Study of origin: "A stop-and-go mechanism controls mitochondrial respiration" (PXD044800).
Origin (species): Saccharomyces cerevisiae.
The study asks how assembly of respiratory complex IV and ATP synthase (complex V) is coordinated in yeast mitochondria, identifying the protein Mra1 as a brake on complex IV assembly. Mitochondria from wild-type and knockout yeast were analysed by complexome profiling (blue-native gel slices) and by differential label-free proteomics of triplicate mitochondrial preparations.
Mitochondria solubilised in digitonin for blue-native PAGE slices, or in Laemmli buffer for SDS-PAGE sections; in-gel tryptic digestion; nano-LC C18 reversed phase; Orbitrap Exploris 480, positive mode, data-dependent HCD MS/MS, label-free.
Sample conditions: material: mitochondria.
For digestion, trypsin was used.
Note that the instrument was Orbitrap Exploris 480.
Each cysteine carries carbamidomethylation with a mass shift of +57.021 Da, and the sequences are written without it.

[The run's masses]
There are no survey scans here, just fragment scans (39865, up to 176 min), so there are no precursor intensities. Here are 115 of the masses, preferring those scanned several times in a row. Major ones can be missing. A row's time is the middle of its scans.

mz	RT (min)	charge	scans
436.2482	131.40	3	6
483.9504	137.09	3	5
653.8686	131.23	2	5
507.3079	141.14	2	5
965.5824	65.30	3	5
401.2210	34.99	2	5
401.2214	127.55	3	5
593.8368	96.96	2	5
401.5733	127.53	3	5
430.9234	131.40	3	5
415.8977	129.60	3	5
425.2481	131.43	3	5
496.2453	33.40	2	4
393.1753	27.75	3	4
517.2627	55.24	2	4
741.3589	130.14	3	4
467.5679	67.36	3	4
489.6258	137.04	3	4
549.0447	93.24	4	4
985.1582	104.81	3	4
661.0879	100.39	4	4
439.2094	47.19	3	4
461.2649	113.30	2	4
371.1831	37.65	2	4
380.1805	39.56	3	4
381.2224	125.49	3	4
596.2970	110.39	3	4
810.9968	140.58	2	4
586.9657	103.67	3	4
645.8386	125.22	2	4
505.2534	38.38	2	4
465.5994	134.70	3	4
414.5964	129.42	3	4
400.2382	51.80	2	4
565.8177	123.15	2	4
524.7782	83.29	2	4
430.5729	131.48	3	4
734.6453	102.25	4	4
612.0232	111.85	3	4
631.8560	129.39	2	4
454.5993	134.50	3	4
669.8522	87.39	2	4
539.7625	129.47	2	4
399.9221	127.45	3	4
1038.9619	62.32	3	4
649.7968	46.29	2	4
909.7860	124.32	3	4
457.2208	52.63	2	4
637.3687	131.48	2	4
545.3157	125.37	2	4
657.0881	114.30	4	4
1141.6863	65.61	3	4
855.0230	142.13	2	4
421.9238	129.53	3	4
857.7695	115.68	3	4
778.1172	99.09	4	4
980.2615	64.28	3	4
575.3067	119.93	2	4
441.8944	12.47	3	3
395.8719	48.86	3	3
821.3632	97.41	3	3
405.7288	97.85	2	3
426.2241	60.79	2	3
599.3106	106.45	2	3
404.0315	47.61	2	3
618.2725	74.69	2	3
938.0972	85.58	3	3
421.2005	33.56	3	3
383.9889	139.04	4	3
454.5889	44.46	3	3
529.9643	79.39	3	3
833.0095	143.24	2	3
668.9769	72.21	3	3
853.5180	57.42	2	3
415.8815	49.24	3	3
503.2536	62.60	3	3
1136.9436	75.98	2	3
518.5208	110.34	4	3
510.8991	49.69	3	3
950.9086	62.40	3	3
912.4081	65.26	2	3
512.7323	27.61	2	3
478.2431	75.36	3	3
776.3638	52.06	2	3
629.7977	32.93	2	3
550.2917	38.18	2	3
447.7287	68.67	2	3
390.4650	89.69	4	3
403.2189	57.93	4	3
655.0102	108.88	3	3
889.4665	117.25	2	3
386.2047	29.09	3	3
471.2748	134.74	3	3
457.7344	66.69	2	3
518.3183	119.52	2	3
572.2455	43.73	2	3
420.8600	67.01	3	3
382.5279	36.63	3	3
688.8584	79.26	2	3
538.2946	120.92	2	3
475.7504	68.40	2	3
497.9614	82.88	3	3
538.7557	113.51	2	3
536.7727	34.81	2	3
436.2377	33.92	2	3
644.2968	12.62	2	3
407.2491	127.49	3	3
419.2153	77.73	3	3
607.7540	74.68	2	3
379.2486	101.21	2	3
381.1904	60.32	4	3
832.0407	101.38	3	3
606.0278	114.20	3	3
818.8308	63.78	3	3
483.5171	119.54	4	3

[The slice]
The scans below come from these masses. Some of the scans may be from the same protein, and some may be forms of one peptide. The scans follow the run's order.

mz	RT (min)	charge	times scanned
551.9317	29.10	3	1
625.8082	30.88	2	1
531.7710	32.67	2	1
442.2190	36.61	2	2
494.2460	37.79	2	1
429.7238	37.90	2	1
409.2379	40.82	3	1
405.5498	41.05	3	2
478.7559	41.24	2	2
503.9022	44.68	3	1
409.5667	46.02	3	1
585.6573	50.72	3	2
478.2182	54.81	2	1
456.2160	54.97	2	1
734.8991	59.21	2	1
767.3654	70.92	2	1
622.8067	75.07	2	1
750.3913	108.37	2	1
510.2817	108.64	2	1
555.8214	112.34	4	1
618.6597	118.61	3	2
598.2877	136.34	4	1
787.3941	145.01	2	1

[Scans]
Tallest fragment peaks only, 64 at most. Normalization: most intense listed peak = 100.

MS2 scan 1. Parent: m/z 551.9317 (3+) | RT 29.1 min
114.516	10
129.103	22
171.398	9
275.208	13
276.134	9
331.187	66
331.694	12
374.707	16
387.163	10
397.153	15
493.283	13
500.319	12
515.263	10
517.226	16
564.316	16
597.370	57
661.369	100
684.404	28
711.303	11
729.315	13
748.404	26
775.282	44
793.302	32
Fragment assignments: 129.103 y1-H2O, 275.208 y2, 331.187 y6++, 374.707 y7++, 387.163 b3-H2O, 397.153 b7++, 493.283 y4, 500.319 y5-CH4SO, 515.263 PAAM(ox)K internal, 564.316 y5, 597.370 y6-CH4SO, 661.369 y6, 684.404 y7-CH4SO, 748.404 y7, 775.282 b7-H2O, 793.302 b7
Sequences that fit:
1) EM(ox)KGDTDISPAAM(ox)KK (good)

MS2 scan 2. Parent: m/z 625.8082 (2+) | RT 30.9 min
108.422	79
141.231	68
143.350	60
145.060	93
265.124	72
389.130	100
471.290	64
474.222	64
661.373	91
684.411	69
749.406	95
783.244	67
Fragment assignments: 145.060 a2, 389.130 b4, 661.373 y6
Sequences that fit:
1) GDTDISPAAM(ox)KK selected as M+1 (speculative)

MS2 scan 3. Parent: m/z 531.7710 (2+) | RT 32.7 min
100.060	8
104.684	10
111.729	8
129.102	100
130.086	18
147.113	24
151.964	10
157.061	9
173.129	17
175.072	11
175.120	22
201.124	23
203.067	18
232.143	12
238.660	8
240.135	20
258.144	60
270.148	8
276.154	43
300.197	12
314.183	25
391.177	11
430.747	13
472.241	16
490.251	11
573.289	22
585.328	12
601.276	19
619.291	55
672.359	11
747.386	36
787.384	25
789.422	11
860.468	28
Fragment assignments: 129.102 y1-H2O, 130.086 y1-NH3, 147.113 y1, 175.072 a2, 203.067 b2, 258.144 y2-H2O, 276.154 y2, 391.177 y3, 430.747 y7++, 472.241 y4-H2O, 490.251 y4, 573.289 b5, 601.276 y5-H2O, 619.291 y5, 672.359 b6, 747.386 y6, 787.384 b7, 860.468 y7
Sequences that fit:
1) SDLKEVDEK (firm)

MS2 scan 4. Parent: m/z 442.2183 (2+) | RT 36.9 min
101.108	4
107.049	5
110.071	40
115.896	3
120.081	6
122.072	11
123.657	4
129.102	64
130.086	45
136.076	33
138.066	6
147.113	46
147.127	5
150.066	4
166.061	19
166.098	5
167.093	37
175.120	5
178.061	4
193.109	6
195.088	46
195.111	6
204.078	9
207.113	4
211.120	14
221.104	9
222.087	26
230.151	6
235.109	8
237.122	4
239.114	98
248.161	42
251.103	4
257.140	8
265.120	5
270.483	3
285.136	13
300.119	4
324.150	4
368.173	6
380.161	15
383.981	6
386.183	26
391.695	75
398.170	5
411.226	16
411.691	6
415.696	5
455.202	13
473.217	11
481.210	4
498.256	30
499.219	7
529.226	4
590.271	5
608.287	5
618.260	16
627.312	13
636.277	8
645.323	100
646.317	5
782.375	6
Fragment assignments: 101.108 Imm-K, 110.071 Imm-H, 120.081 Imm-F, 129.102 y1-H2O, 130.086 y1-NH3, 136.076 Imm-Y, 147.113 y1, 207.113 FS-CO internal, 211.120 a2, 221.104 b2-H2O, 230.151 y2-H2O, 235.109 FS internal, 237.122 YT-CO internal, 239.114 b2, 248.161 y2, 251.103 SY internal, 257.140 HF-CO internal, 265.120 YT internal, 285.136 HF internal, 368.173 b3-H2O, 380.161 FSY-H2O internal, 386.183 b3, 391.695 y6++, 398.170 FSY internal, 411.226 y3, 455.202 b4-H2O, 473.217 b4, 498.256 y4, 499.219 FSYT internal, 618.260 b5-H2O, 627.312 y5-H2O, 636.277 b5, 645.323 y5, 782.375 y6
Sequences that fit:
1) THFSYTK (firm)

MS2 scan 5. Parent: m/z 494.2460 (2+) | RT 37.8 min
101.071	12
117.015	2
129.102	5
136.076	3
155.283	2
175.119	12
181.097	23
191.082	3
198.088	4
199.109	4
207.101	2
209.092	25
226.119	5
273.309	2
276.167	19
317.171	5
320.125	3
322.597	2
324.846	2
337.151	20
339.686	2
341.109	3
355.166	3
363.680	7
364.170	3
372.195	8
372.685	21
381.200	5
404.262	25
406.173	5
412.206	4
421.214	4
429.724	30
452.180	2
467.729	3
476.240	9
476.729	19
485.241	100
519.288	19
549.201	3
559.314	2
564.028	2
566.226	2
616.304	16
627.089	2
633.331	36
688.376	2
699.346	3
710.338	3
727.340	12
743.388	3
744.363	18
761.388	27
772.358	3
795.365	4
Fragment assignments: 101.071 Imm-Q, 175.119 y1, 199.109 a2, 209.092 b2-H2O, 226.119 PQ internal, 276.167 y2, 317.171 y5++, 337.151 b3-H2O, 355.166 b3, 372.195 y6-H2O++, 372.685 y6-NH3++, 381.200 y6++, 404.262 y3, 421.214 y7-NH3++, 429.724 y7++, 452.180 b4-NH3, 485.241 parent-H2O++, 519.288 y4, 566.226 b5-H2O, 616.304 y5-NH3, 633.331 y5, 743.388 y6-H2O, 744.363 y6-NH3, 761.388 y6, 795.365 b7-H2O
Sequences that fit:
1) EPQNDKTR (firm)

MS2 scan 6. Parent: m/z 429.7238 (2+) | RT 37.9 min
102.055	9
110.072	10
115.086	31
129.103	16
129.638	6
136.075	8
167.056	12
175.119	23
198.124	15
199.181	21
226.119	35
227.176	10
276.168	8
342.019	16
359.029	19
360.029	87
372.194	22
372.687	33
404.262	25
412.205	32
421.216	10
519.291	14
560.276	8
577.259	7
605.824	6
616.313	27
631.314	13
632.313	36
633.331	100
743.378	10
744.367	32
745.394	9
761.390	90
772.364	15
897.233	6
Relative to scan 5, this peptide measures about 129.04 Da lighter. Recurring here: that scan's y1, y2, y3, y4, y5 and y6. Shifted by that mass: that scan's b3 to 226.119 (b2 here).
Fragment assignments: 175.119 y1, 198.124 a2, 226.119 b2, 276.168 y2, 372.194 y6-H2O++, 372.687 y6-NH3++, 404.262 y3, 421.216 parent-NH3++, 519.291 y4, 616.313 y5-NH3, 633.331 y5, 743.378 y6-H2O, 744.367 y6-NH3, 761.390 y6
Sequences that fit:
1) PQNDKTR (firm)

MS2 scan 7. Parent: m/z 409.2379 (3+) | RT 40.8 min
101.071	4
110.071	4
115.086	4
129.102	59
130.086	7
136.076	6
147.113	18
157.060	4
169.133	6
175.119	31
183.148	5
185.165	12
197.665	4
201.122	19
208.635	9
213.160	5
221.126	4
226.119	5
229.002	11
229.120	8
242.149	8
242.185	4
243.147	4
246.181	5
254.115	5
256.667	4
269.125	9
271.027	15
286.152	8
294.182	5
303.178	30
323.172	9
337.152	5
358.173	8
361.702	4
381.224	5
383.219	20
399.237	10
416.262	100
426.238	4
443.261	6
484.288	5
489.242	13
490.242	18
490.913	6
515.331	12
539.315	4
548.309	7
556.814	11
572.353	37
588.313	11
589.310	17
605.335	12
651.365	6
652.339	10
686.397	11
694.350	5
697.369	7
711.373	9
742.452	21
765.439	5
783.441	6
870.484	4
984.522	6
Fragment assignments: 101.071 Imm-Q, 175.119 y1, 185.165 VI-CO internal, 208.635 y3++, 213.160 VI internal, 242.149 IQ internal, 242.185 b2, 243.147 KN internal, 269.125 PNG internal, 286.152 y2-NH3, 303.178 y2, 399.237 y3-NH3, 416.262 y3, 426.238 b4-NH3, 443.261 b4, 515.331 y4, 556.814 y10++, 572.353 y5, 686.397 y6, 694.350 b7-NH3, 711.373 b7, 783.441 y7, 870.484 y8, 984.522 y9
Sequences that fit:
1) LKNSPNGVIQR (firm)

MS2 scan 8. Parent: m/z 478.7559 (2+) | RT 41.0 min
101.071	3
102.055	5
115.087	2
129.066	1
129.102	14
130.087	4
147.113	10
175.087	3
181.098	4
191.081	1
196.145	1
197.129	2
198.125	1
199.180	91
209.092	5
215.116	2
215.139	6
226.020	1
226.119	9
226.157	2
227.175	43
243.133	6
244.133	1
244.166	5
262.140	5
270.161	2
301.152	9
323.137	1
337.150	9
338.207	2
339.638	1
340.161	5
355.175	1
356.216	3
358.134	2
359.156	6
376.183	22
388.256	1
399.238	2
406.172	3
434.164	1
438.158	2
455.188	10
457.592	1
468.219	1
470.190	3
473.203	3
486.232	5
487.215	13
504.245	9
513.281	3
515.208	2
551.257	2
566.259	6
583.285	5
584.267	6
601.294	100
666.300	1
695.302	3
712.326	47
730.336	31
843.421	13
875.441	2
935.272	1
Fragment assignments: 101.071 Imm-Q, 102.055 Imm-E, 129.102 y1-H2O, 130.087 y1-NH3, 147.113 y1, 198.125 PQ-CO internal, 199.180 a2, 215.139 LE-CO internal, 226.119 PQ internal, 227.175 b2, 243.133 LE internal, 262.140 y2, 301.152 y5++, 338.207 b3-H2O, 340.161 PQN internal, 356.216 b3, 358.134 QND internal, 359.156 y3-NH3, 376.183 y3, 455.188 PQND internal, 486.232 y4-H2O, 487.215 y4-NH3, 504.245 y4, 583.285 y5-H2O, 584.267 y5-NH3, 601.294 y5, 712.326 y6-H2O, 730.336 y6, 843.421 y7
Sequences that fit:
1) LLEPQNDK (firm)

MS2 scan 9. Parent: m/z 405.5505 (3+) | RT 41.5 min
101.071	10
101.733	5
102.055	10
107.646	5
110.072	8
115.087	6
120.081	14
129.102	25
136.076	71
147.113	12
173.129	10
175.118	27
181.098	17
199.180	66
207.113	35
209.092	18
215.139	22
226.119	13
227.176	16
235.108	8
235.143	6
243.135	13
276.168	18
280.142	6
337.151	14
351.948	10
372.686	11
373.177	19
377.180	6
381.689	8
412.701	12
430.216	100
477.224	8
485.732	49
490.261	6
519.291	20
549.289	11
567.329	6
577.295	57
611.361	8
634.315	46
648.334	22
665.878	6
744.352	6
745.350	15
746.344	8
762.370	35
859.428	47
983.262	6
Against scan 5, the neutral mass is about 227.15 Da heavier. The peaks in common include scan 5's y1, y2 and y4.
Fragment assignments: 101.071 Imm-Q, 102.055 Imm-E, 175.118 y1, 199.180 a2, 215.139 LE-CO internal, 226.119 PQ internal, 227.176 b2, 243.135 LE internal, 276.168 y2, 372.686 y6-H2O++, 373.177 y6-NH3++, 381.689 y6++, 430.216 y7++, 485.732 y8-H2O++, 519.291 y4, 634.315 y5, 744.352 y6-H2O, 745.350 y6-NH3, 762.370 y6, 859.428 y7
Sequences that fit:
1) LLEPQN(deam)DKTR (firm)

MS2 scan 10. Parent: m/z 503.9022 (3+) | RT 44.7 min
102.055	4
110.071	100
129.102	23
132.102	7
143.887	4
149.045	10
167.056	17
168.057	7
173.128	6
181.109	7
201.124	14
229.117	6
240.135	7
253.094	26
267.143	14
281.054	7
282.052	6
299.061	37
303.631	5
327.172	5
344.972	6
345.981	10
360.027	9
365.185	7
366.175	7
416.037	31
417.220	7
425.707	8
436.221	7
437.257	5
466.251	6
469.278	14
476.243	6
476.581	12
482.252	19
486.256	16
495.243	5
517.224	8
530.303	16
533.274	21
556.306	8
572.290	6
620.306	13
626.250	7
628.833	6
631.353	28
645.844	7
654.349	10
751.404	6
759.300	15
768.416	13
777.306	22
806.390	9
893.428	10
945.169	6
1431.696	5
Fragment assignments: 102.055 a1, 129.102 y1-H2O, 267.143 y5++, 365.185 y3, 436.221 y4, 469.278 y5-CH4SO, 533.274 y5, 556.306 y6-CH4SO, 620.306 y6, 759.300 b7-H2O, 777.306 b7
Sequences that fit:
1) EMKGDTDISPAAM(ox)K (good)
Probably co-isolated: HDLVM(ox)QHTLQNR, 3+, precursor 503.25. Ions: 253.094 b2, 366.175 b3, 417.220 y3, 530.303 y4, 631.353 y5

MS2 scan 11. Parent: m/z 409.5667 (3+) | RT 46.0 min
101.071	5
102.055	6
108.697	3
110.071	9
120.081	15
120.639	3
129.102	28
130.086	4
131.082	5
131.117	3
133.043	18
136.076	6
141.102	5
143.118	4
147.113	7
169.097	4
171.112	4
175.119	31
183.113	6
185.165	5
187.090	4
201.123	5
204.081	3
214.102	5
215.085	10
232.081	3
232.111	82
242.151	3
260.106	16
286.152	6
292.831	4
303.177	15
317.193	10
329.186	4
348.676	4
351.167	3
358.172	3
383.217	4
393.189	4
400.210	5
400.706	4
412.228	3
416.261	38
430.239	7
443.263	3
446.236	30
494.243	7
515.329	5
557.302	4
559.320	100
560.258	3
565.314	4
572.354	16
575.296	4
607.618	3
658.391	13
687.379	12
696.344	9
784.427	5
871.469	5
Relative to scan 7, the neutral mass is about 0.99 Da heavier. The peaks in common include that scan's b4, y1, y2, y3, y4 and y5. Moved by the same mass, divided by the ion's charge: scan 7's y6 to 687.379, y7 to 784.427, y8 to 871.469, y10++ to 557.302.
Fragment assignments: 101.071 Imm-Q, 175.119 y1, 286.152 y2-NH3, 303.177 y2, 416.261 y3, 443.263 b4, 515.329 y4, 557.302 y10++, 572.354 y5, 687.379 y6, 784.427 y7, 871.469 y8
Sequences that fit:
1) LKNSPN(deam)GVIQR (firm)

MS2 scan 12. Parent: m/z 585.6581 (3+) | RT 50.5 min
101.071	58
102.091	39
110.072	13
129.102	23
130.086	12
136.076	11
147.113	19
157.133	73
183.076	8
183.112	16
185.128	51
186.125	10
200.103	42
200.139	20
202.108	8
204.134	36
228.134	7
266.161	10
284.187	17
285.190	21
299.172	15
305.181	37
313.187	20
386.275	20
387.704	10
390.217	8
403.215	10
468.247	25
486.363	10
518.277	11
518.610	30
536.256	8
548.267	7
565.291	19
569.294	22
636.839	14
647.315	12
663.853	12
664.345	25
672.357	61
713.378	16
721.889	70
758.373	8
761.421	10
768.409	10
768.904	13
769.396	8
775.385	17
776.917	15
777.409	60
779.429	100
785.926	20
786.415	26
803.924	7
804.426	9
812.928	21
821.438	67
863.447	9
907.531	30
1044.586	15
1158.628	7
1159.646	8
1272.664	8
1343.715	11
Fragment assignments: 101.071 Imm-Q, 110.072 Imm-H, 129.102 y1-H2O, 130.086 y1-NH3, 136.076 Imm-Y, 147.113 y1, 157.133 a2, 185.128 b2, 186.125 y2-H2O, 200.103 AQ internal, 200.139 QV-CO internal, 204.134 y2, 228.134 QV internal, 266.161 HK internal, 285.190 a3, 299.172 AQV internal, 305.181 y3, 313.187 b3, 390.217 y7++, 468.247 y4, 569.294 y5, 636.839 y11++, 663.853 y12-NH3++, 672.357 y12++, 713.378 y13-NH3++, 721.889 y13++, 761.421 y7-H2O, 776.917 y14-H2O++, 777.409 y14-NH3++, 779.429 y7, 785.926 y14++, 812.928 y15-NH3++, 821.438 y15++, 907.531 y8, 1044.586 y9, 1158.628 y10, 1272.664 y11, 1343.715 y12
Sequences that fit:
1) IAQVANNHKPLTYTGK (firm)

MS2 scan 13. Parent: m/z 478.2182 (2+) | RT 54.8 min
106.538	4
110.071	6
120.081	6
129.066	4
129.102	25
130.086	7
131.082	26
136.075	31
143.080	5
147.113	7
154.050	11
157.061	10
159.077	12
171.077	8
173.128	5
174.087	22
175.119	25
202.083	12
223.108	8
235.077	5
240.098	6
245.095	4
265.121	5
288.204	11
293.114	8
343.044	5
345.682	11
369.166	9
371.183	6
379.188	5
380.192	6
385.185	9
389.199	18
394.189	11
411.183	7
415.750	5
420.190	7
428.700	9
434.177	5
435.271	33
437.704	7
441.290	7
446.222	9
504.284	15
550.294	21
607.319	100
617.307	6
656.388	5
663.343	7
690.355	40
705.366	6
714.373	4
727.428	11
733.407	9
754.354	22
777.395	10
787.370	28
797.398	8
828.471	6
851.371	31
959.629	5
Fragment assignments: 120.081 Imm-F, 174.087 a2, 175.119 y1, 202.083 b2, 288.204 y2, 369.166 y6-NH3++, 435.271 y3, 446.222 parent-CH4SO++, 550.294 y4, 607.319 y5, 690.355 y6-CH4SO, 754.354 y6
Sequences that fit:
1) NSM(ox)GDFIR (firm)

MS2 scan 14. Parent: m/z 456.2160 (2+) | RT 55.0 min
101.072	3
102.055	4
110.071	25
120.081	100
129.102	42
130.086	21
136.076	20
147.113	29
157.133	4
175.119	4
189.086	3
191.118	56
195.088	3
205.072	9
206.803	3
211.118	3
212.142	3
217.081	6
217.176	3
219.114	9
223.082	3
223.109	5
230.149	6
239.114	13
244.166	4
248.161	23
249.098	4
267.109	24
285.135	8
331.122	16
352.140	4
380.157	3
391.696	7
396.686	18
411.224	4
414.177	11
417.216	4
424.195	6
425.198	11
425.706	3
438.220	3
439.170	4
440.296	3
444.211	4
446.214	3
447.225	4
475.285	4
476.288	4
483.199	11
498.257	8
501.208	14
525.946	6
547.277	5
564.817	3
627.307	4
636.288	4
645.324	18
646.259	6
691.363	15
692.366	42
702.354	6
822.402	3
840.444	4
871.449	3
Against scan 4, the neutral mass is about 28.00 Da heavier. The peaks in common include scan 4's y1, y2, y3, y4, y5 and y6++. Moved by the same mass: scan 4's b2 to 267.109, b3 to 414.177, b4 to 501.208.
Fragment assignments: 102.055 a1, 110.071 Imm-H, 120.081 Imm-F, 129.102 y1-H2O, 130.086 y1-NH3, 136.076 Imm-Y, 147.113 y1, 230.149 y2-H2O, 239.114 a2, 248.161 y2, 249.098 b2-H2O, 267.109 b2, 285.135 HF internal, 391.696 y6++, 411.224 y3, 414.177 b3, 483.199 b4-H2O, 498.257 y4, 501.208 b4, 627.307 y5-H2O, 645.324 y5, 646.259 b5-H2O
Sequences that fit:
1) (fo)-THFSYTK (good)

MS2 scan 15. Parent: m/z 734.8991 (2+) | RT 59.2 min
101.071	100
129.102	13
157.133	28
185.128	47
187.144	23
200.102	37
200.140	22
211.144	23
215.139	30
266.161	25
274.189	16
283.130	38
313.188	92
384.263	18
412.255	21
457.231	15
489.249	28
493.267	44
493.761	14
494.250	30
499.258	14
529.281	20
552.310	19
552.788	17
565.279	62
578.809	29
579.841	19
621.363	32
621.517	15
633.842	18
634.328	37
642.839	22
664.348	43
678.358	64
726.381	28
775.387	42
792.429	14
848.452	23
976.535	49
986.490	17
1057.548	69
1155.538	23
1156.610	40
Relative to scan 12, the neutral mass is about 286.17 Da lighter. The peaks in common include scan 12's b2 and b3. Shifted by that mass, divided by the ion's charge: that scan's y5 to 283.130 (y2 here), y7 to 493.267 (y4 here), y8 to 621.363 (y5 here), y11++ to 493.761 (y8++ here), y12 to 1057.548 (y9 here).
Fragment assignments: 101.071 Imm-Q, 157.133 a2, 185.128 b2, 187.144 LT-CO internal, 200.102 AQ internal, 211.144 PL internal, 215.139 LT internal, 266.161 HK internal, 283.130 y2, 313.188 b3, 384.263 a4, 412.255 b4, 493.267 y4, 493.761 y8++, 494.250 NNHK internal, 529.281 y9++, 578.809 y10++, 621.363 y5, 633.842 y11-H2O++, 634.328 y11-NH3++, 642.839 y11++, 678.358 y12++, 726.381 parent-NH3++, 848.452 b8, 976.535 b9, 1057.548 y9, 1156.610 y10
Sequences that fit:
1) IAQVANNHKPLTY (firm)

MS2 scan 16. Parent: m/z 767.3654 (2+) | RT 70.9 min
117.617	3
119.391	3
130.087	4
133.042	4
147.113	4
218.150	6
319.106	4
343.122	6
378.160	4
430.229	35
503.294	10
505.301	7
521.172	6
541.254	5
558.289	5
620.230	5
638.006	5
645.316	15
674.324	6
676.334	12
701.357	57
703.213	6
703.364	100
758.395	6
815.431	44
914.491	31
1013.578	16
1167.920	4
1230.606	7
Fragment assignments: 130.087 y1-NH3, 133.042 Imm-C(cam), 147.113 y1, 218.150 y2, 319.106 TGC internal, 343.122 b4-H2O, 430.229 y4, 521.172 b5, 541.254 y5-NH3, 558.289 y5, 620.230 b6, 645.316 y6, 758.395 y7, 815.431 y8, 914.491 y9, 1013.578 y10, 1230.606 y12
Sequences that fit:
1) DSTGCVVGLSQPDAK (firm)

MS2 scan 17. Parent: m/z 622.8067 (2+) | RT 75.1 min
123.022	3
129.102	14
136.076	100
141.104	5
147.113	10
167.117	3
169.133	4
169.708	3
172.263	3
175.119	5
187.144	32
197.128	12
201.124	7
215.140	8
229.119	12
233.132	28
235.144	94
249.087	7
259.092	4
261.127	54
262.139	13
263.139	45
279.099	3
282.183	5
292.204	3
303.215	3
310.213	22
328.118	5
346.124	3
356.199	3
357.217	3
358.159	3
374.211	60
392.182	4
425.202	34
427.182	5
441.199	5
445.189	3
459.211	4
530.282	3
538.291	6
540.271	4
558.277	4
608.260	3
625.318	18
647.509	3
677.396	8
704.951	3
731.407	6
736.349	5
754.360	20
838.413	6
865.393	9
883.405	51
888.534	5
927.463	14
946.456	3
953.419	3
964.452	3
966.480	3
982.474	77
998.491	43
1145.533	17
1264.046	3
Fragment assignments: 129.102 y1-H2O, 136.076 Imm-Y, 147.113 y1, 201.124 SI internal, 229.119 VE internal, 235.144 a2, 259.092 EE internal, 262.139 y2, 263.139 b2, 279.099 YD internal, 346.124 EES internal, 358.159 VEE internal, 392.182 YVE internal, 425.202 y3, 459.211 EESI internal, 538.291 y4, 625.318 y5, 736.349 y6-H2O, 754.360 y6, 865.393 y7-H2O, 883.405 y7, 964.452 y8-H2O, 982.474 y8, 1145.533 y9
Sequences that fit:
1) VYVEESIYDK (firm)

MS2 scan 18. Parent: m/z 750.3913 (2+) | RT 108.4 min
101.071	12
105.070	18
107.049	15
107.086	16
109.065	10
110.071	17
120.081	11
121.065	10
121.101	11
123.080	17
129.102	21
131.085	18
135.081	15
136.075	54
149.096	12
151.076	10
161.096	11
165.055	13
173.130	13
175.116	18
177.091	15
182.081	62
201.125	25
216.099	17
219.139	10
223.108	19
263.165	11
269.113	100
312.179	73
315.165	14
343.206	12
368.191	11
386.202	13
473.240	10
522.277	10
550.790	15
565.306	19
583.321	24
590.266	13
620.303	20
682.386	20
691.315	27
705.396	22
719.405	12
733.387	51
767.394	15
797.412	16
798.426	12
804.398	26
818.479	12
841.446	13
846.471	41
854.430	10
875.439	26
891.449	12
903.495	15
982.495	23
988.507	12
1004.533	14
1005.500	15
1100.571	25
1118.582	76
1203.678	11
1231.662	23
Fragment assignments: 120.081 Imm-F, 136.075 Imm-Y, 182.081 y1, 216.099 GTG internal, 269.113 y2, 315.165 GGLS internal, 522.277 b10-H2O++, 550.790 b11-H2O++, 620.303 b5, 705.396 a6, 733.387 b6, 767.394 y8, 818.479 a7, 846.471 b7, 903.495 b8, 1004.533 b9, 1100.571 b11-H2O, 1118.582 b11, 1203.678 a12, 1231.662 b12
Sequences that fit:
1) KFNTEIIGTGGLSY (firm)

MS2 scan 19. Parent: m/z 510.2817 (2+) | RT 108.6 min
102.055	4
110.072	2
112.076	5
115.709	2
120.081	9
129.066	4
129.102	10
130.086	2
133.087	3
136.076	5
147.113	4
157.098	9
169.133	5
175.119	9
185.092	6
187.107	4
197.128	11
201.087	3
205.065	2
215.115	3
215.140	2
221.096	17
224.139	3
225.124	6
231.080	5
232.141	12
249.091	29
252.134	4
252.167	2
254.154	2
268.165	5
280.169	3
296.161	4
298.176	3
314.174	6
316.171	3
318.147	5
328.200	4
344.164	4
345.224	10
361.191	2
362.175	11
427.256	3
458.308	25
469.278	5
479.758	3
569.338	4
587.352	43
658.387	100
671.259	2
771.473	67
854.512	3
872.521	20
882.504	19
Fragment assignments: 102.055 Imm-E, 175.119 y1, 185.092 b2-CH4SO, 197.128 TL-H2O internal, 201.087 AE internal, 215.115 y2-NH3, 215.140 TL internal, 221.096 a2, 231.080 b2-H2O, 232.141 y2, 249.091 b2, 296.161 LAE-H2O internal, 298.176 b3-CH4SO, 314.174 LAE internal, 328.200 y3-NH3, 344.164 b3-H2O, 345.224 y3, 362.175 b3, 427.256 LAEL internal, 458.308 y4, 569.338 y5-H2O, 587.352 y5, 658.387 y6, 771.473 y7, 854.512 y8-H2O, 872.521 y8
Sequences that fit:
1) M(ox)TLAELLGR (firm)

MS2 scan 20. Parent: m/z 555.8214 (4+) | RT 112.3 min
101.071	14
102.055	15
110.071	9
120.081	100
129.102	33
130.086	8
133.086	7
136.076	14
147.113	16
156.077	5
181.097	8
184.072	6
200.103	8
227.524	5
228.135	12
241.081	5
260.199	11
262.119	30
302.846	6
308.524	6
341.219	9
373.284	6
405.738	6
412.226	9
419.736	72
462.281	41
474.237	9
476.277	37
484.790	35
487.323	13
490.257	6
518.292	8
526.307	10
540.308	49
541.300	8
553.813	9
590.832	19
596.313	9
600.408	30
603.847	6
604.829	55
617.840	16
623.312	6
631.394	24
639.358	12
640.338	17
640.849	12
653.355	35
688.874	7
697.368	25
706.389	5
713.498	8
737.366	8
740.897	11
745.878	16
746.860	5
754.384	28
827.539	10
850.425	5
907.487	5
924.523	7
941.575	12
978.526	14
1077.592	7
Fragment assignments: 101.071 Imm-Q, 102.055 Imm-E, 129.102 y1-H2O, 130.086 y1-NH3, 147.113 y1, 260.199 y2, 341.219 NLL internal, 373.284 y3, 419.736 b8++, 476.277 b9++, 487.323 y4, 540.308 b10++, 596.313 b11-NH3++, 600.408 y5, 604.829 b11++, 640.338 b12++, 697.368 b13++, 713.498 y6, 745.878 b14-NH3++, 754.384 b14++, 827.539 y7, 941.575 y8
Sequences that fit:
1) ARRPSVGNIQEANNLLNIIK (firm)

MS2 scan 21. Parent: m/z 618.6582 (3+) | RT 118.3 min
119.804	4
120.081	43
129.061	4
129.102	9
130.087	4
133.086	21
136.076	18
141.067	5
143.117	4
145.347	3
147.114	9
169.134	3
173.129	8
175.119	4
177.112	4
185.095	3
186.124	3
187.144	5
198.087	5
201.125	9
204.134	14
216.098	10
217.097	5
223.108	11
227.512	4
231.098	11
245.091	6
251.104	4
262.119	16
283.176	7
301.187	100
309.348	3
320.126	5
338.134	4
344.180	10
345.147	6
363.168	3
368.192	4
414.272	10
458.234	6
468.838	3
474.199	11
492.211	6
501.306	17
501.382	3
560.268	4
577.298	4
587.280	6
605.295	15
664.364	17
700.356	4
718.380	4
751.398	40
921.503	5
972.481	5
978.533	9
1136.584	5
Fragment assignments: 120.081 Imm-F, 129.102 y1-H2O, 130.087 y1-NH3, 136.076 Imm-Y, 147.114 y1, 173.129 LS-CO internal, 186.124 y2-H2O, 198.087 NT-H2O internal, 201.125 LS internal, 204.134 y2, 216.098 NT internal, 223.108 SY-CO internal, 231.098 TE internal, 245.091 b2-NH3, 251.104 SY internal, 262.119 b2, 283.176 y3-H2O, 301.187 y3, 320.126 SYS-H2O internal, 338.134 SYS internal, 344.180 TEI internal, 363.168 b3, 414.272 y4, 474.199 b4-H2O, 492.211 b4, 501.306 y5, 577.298 a5, 587.280 b5-H2O, 605.295 b5, 664.364 y6, 718.380 b6, 751.398 y7, 921.503 y9, 972.481 b10-H2O, 978.533 y10, 1136.584 y12
Sequences that fit:
1) FNTEIIGTGGLSYSLPGK (firm)

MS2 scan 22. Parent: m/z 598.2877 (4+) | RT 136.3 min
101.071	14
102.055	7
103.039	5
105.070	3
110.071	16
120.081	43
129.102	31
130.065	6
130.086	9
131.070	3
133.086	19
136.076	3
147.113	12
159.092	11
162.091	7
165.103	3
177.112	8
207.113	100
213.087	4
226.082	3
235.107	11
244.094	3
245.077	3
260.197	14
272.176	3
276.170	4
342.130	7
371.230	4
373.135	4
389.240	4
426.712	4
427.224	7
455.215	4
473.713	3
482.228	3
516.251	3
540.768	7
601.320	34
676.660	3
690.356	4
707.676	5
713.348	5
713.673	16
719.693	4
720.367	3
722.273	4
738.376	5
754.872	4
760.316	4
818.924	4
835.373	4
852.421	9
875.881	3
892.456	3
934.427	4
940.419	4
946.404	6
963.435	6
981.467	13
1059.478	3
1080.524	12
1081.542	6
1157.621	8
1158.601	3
Fragment assignments: 101.071 Imm-Q, 102.055 Imm-E, 110.071 Imm-H, 120.081 Imm-F, 129.102 y1-H2O, 130.086 y1-NH3, 147.113 y1, 159.092 Imm-W, 207.113 a2, 213.087 PD internal, 235.107 b2, 244.094 QD internal, 245.077 DE internal, 260.197 y2, 276.170 FK internal, 342.130 PDE internal, 371.230 y3-H2O, 373.135 QDE internal, 389.240 y3, 426.712 y7++, 455.215 PDEL internal, 482.228 y8-H2O++, 540.768 y9++, 601.320 y5, 676.660 y16+++, 690.356 y11++, 720.367 y6-H2O, 738.376 y6, 754.872 y12++, 818.924 y13++, 852.421 y7, 892.456 y14++, 981.467 y8, 1080.524 y9
Sequences that fit:
1) SFQDEFKEWLVENHPDELK (firm)

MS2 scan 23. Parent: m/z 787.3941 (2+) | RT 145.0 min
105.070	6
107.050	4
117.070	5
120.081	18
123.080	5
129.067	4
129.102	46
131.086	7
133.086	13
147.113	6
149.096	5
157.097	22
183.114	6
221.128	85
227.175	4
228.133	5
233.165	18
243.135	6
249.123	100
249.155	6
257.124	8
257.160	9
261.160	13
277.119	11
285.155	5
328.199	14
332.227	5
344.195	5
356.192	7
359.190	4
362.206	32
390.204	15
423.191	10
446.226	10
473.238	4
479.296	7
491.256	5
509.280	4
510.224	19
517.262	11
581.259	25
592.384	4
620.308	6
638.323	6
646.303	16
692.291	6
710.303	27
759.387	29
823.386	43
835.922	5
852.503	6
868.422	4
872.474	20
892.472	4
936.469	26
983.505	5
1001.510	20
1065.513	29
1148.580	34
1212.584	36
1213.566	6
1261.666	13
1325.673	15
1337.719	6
Fragment assignments: 120.081 Imm-F, 129.102 y1-H2O, 147.113 y1, 221.128 a2, 227.175 IL internal, 233.165 FL-CO internal, 243.135 EI internal, 249.123 b2, 261.160 FL internal, 277.119 FE internal, 344.195 b3-H2O, 359.190 y3-CH4SO, 362.206 b3, 390.204 LFE internal, 423.191 y3, 446.226 y4-CH4SO, 509.280 b4, 510.224 y4, 517.262 y5-CH4SO, 581.259 y5, 620.308 b5-H2O, 638.323 b5, 646.303 y6-CH4SO, 692.291 y6-H2O, 710.303 y6, 759.387 y7-CH4SO, 823.386 y7, 872.474 y8-CH4SO, 936.469 y8, 1001.510 y9-CH4SO, 1065.513 y9, 1148.580 y10-CH4SO, 1212.584 y10, 1261.666 y11-CH4SO, 1325.673 y11
Sequences that fit:
1) TFLFEILEASM(ox)EK (firm)

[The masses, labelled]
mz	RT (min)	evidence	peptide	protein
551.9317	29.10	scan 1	EM(ox)KGDTDISPAAM(ox)KK	MRP51
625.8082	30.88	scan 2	GDTDISPAAM(ox)KK selected as M+1 (only a guess)	MRP51, if the peptide is right
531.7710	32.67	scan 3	SDLKEVDEK	MRPL40
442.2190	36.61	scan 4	THFSYTK	ALD4
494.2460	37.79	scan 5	EPQNDKTR	MRP51
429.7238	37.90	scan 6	PQNDKTR	MRP51
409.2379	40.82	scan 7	LKNSPNGVIQR	MRP51
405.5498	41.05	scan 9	LLEPQN(deam)DKTR	MRP51
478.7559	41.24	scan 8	LLEPQNDK	MRP51
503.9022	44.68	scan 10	EMKGDTDISPAAM(ox)K	MRP51
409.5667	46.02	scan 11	LKNSPN(deam)GVIQR	MRP51
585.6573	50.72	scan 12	IAQVANNHKPLTYTGK	MRP51
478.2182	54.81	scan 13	NSM(ox)GDFIR	MRP51
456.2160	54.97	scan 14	(fo)-THFSYTK	ALD4
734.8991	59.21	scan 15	IAQVANNHKPLTY	MRP51
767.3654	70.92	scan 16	DSTGCVVGLSQPDAK	POM152
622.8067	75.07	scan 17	VYVEESIYDK	ALD4
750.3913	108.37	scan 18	KFNTEIIGTGGLSY	MRP51
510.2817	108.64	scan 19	M(ox)TLAELLGR	MRP51
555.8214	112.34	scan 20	ARRPSVGNIQEANNLLNIIK	MRP51
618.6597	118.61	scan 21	FNTEIIGTGGLSYSLPGK	MRP51
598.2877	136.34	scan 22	SFQDEFKEWLVENHPDELK	MRP51
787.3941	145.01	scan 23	TFLFEILEASM(ox)EK	MRP51

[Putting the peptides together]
- Scans 1, 5, 6, 7, 8, 9, 10, 11, 12, 13, 15, 18, 19, 20, 21, 22 and 23: 16 peptides of Small ribosomal subunit protein bS1m (MRP51, Q02950). These scans cover residues 1-9, 12-27, 127-141, 152-170, 195-224, 265-272, 275-287, 297-306 and 323-342 of its 344 residues. Scan 2 may belong here too.
- Scans 4, 14 and 17: 2 peptides of Potassium-activated aldehyde dehydrogenase, mitochondrial (ALD4, P46367). These scans cover residues 172-178 and 330-339 of its 519 residues.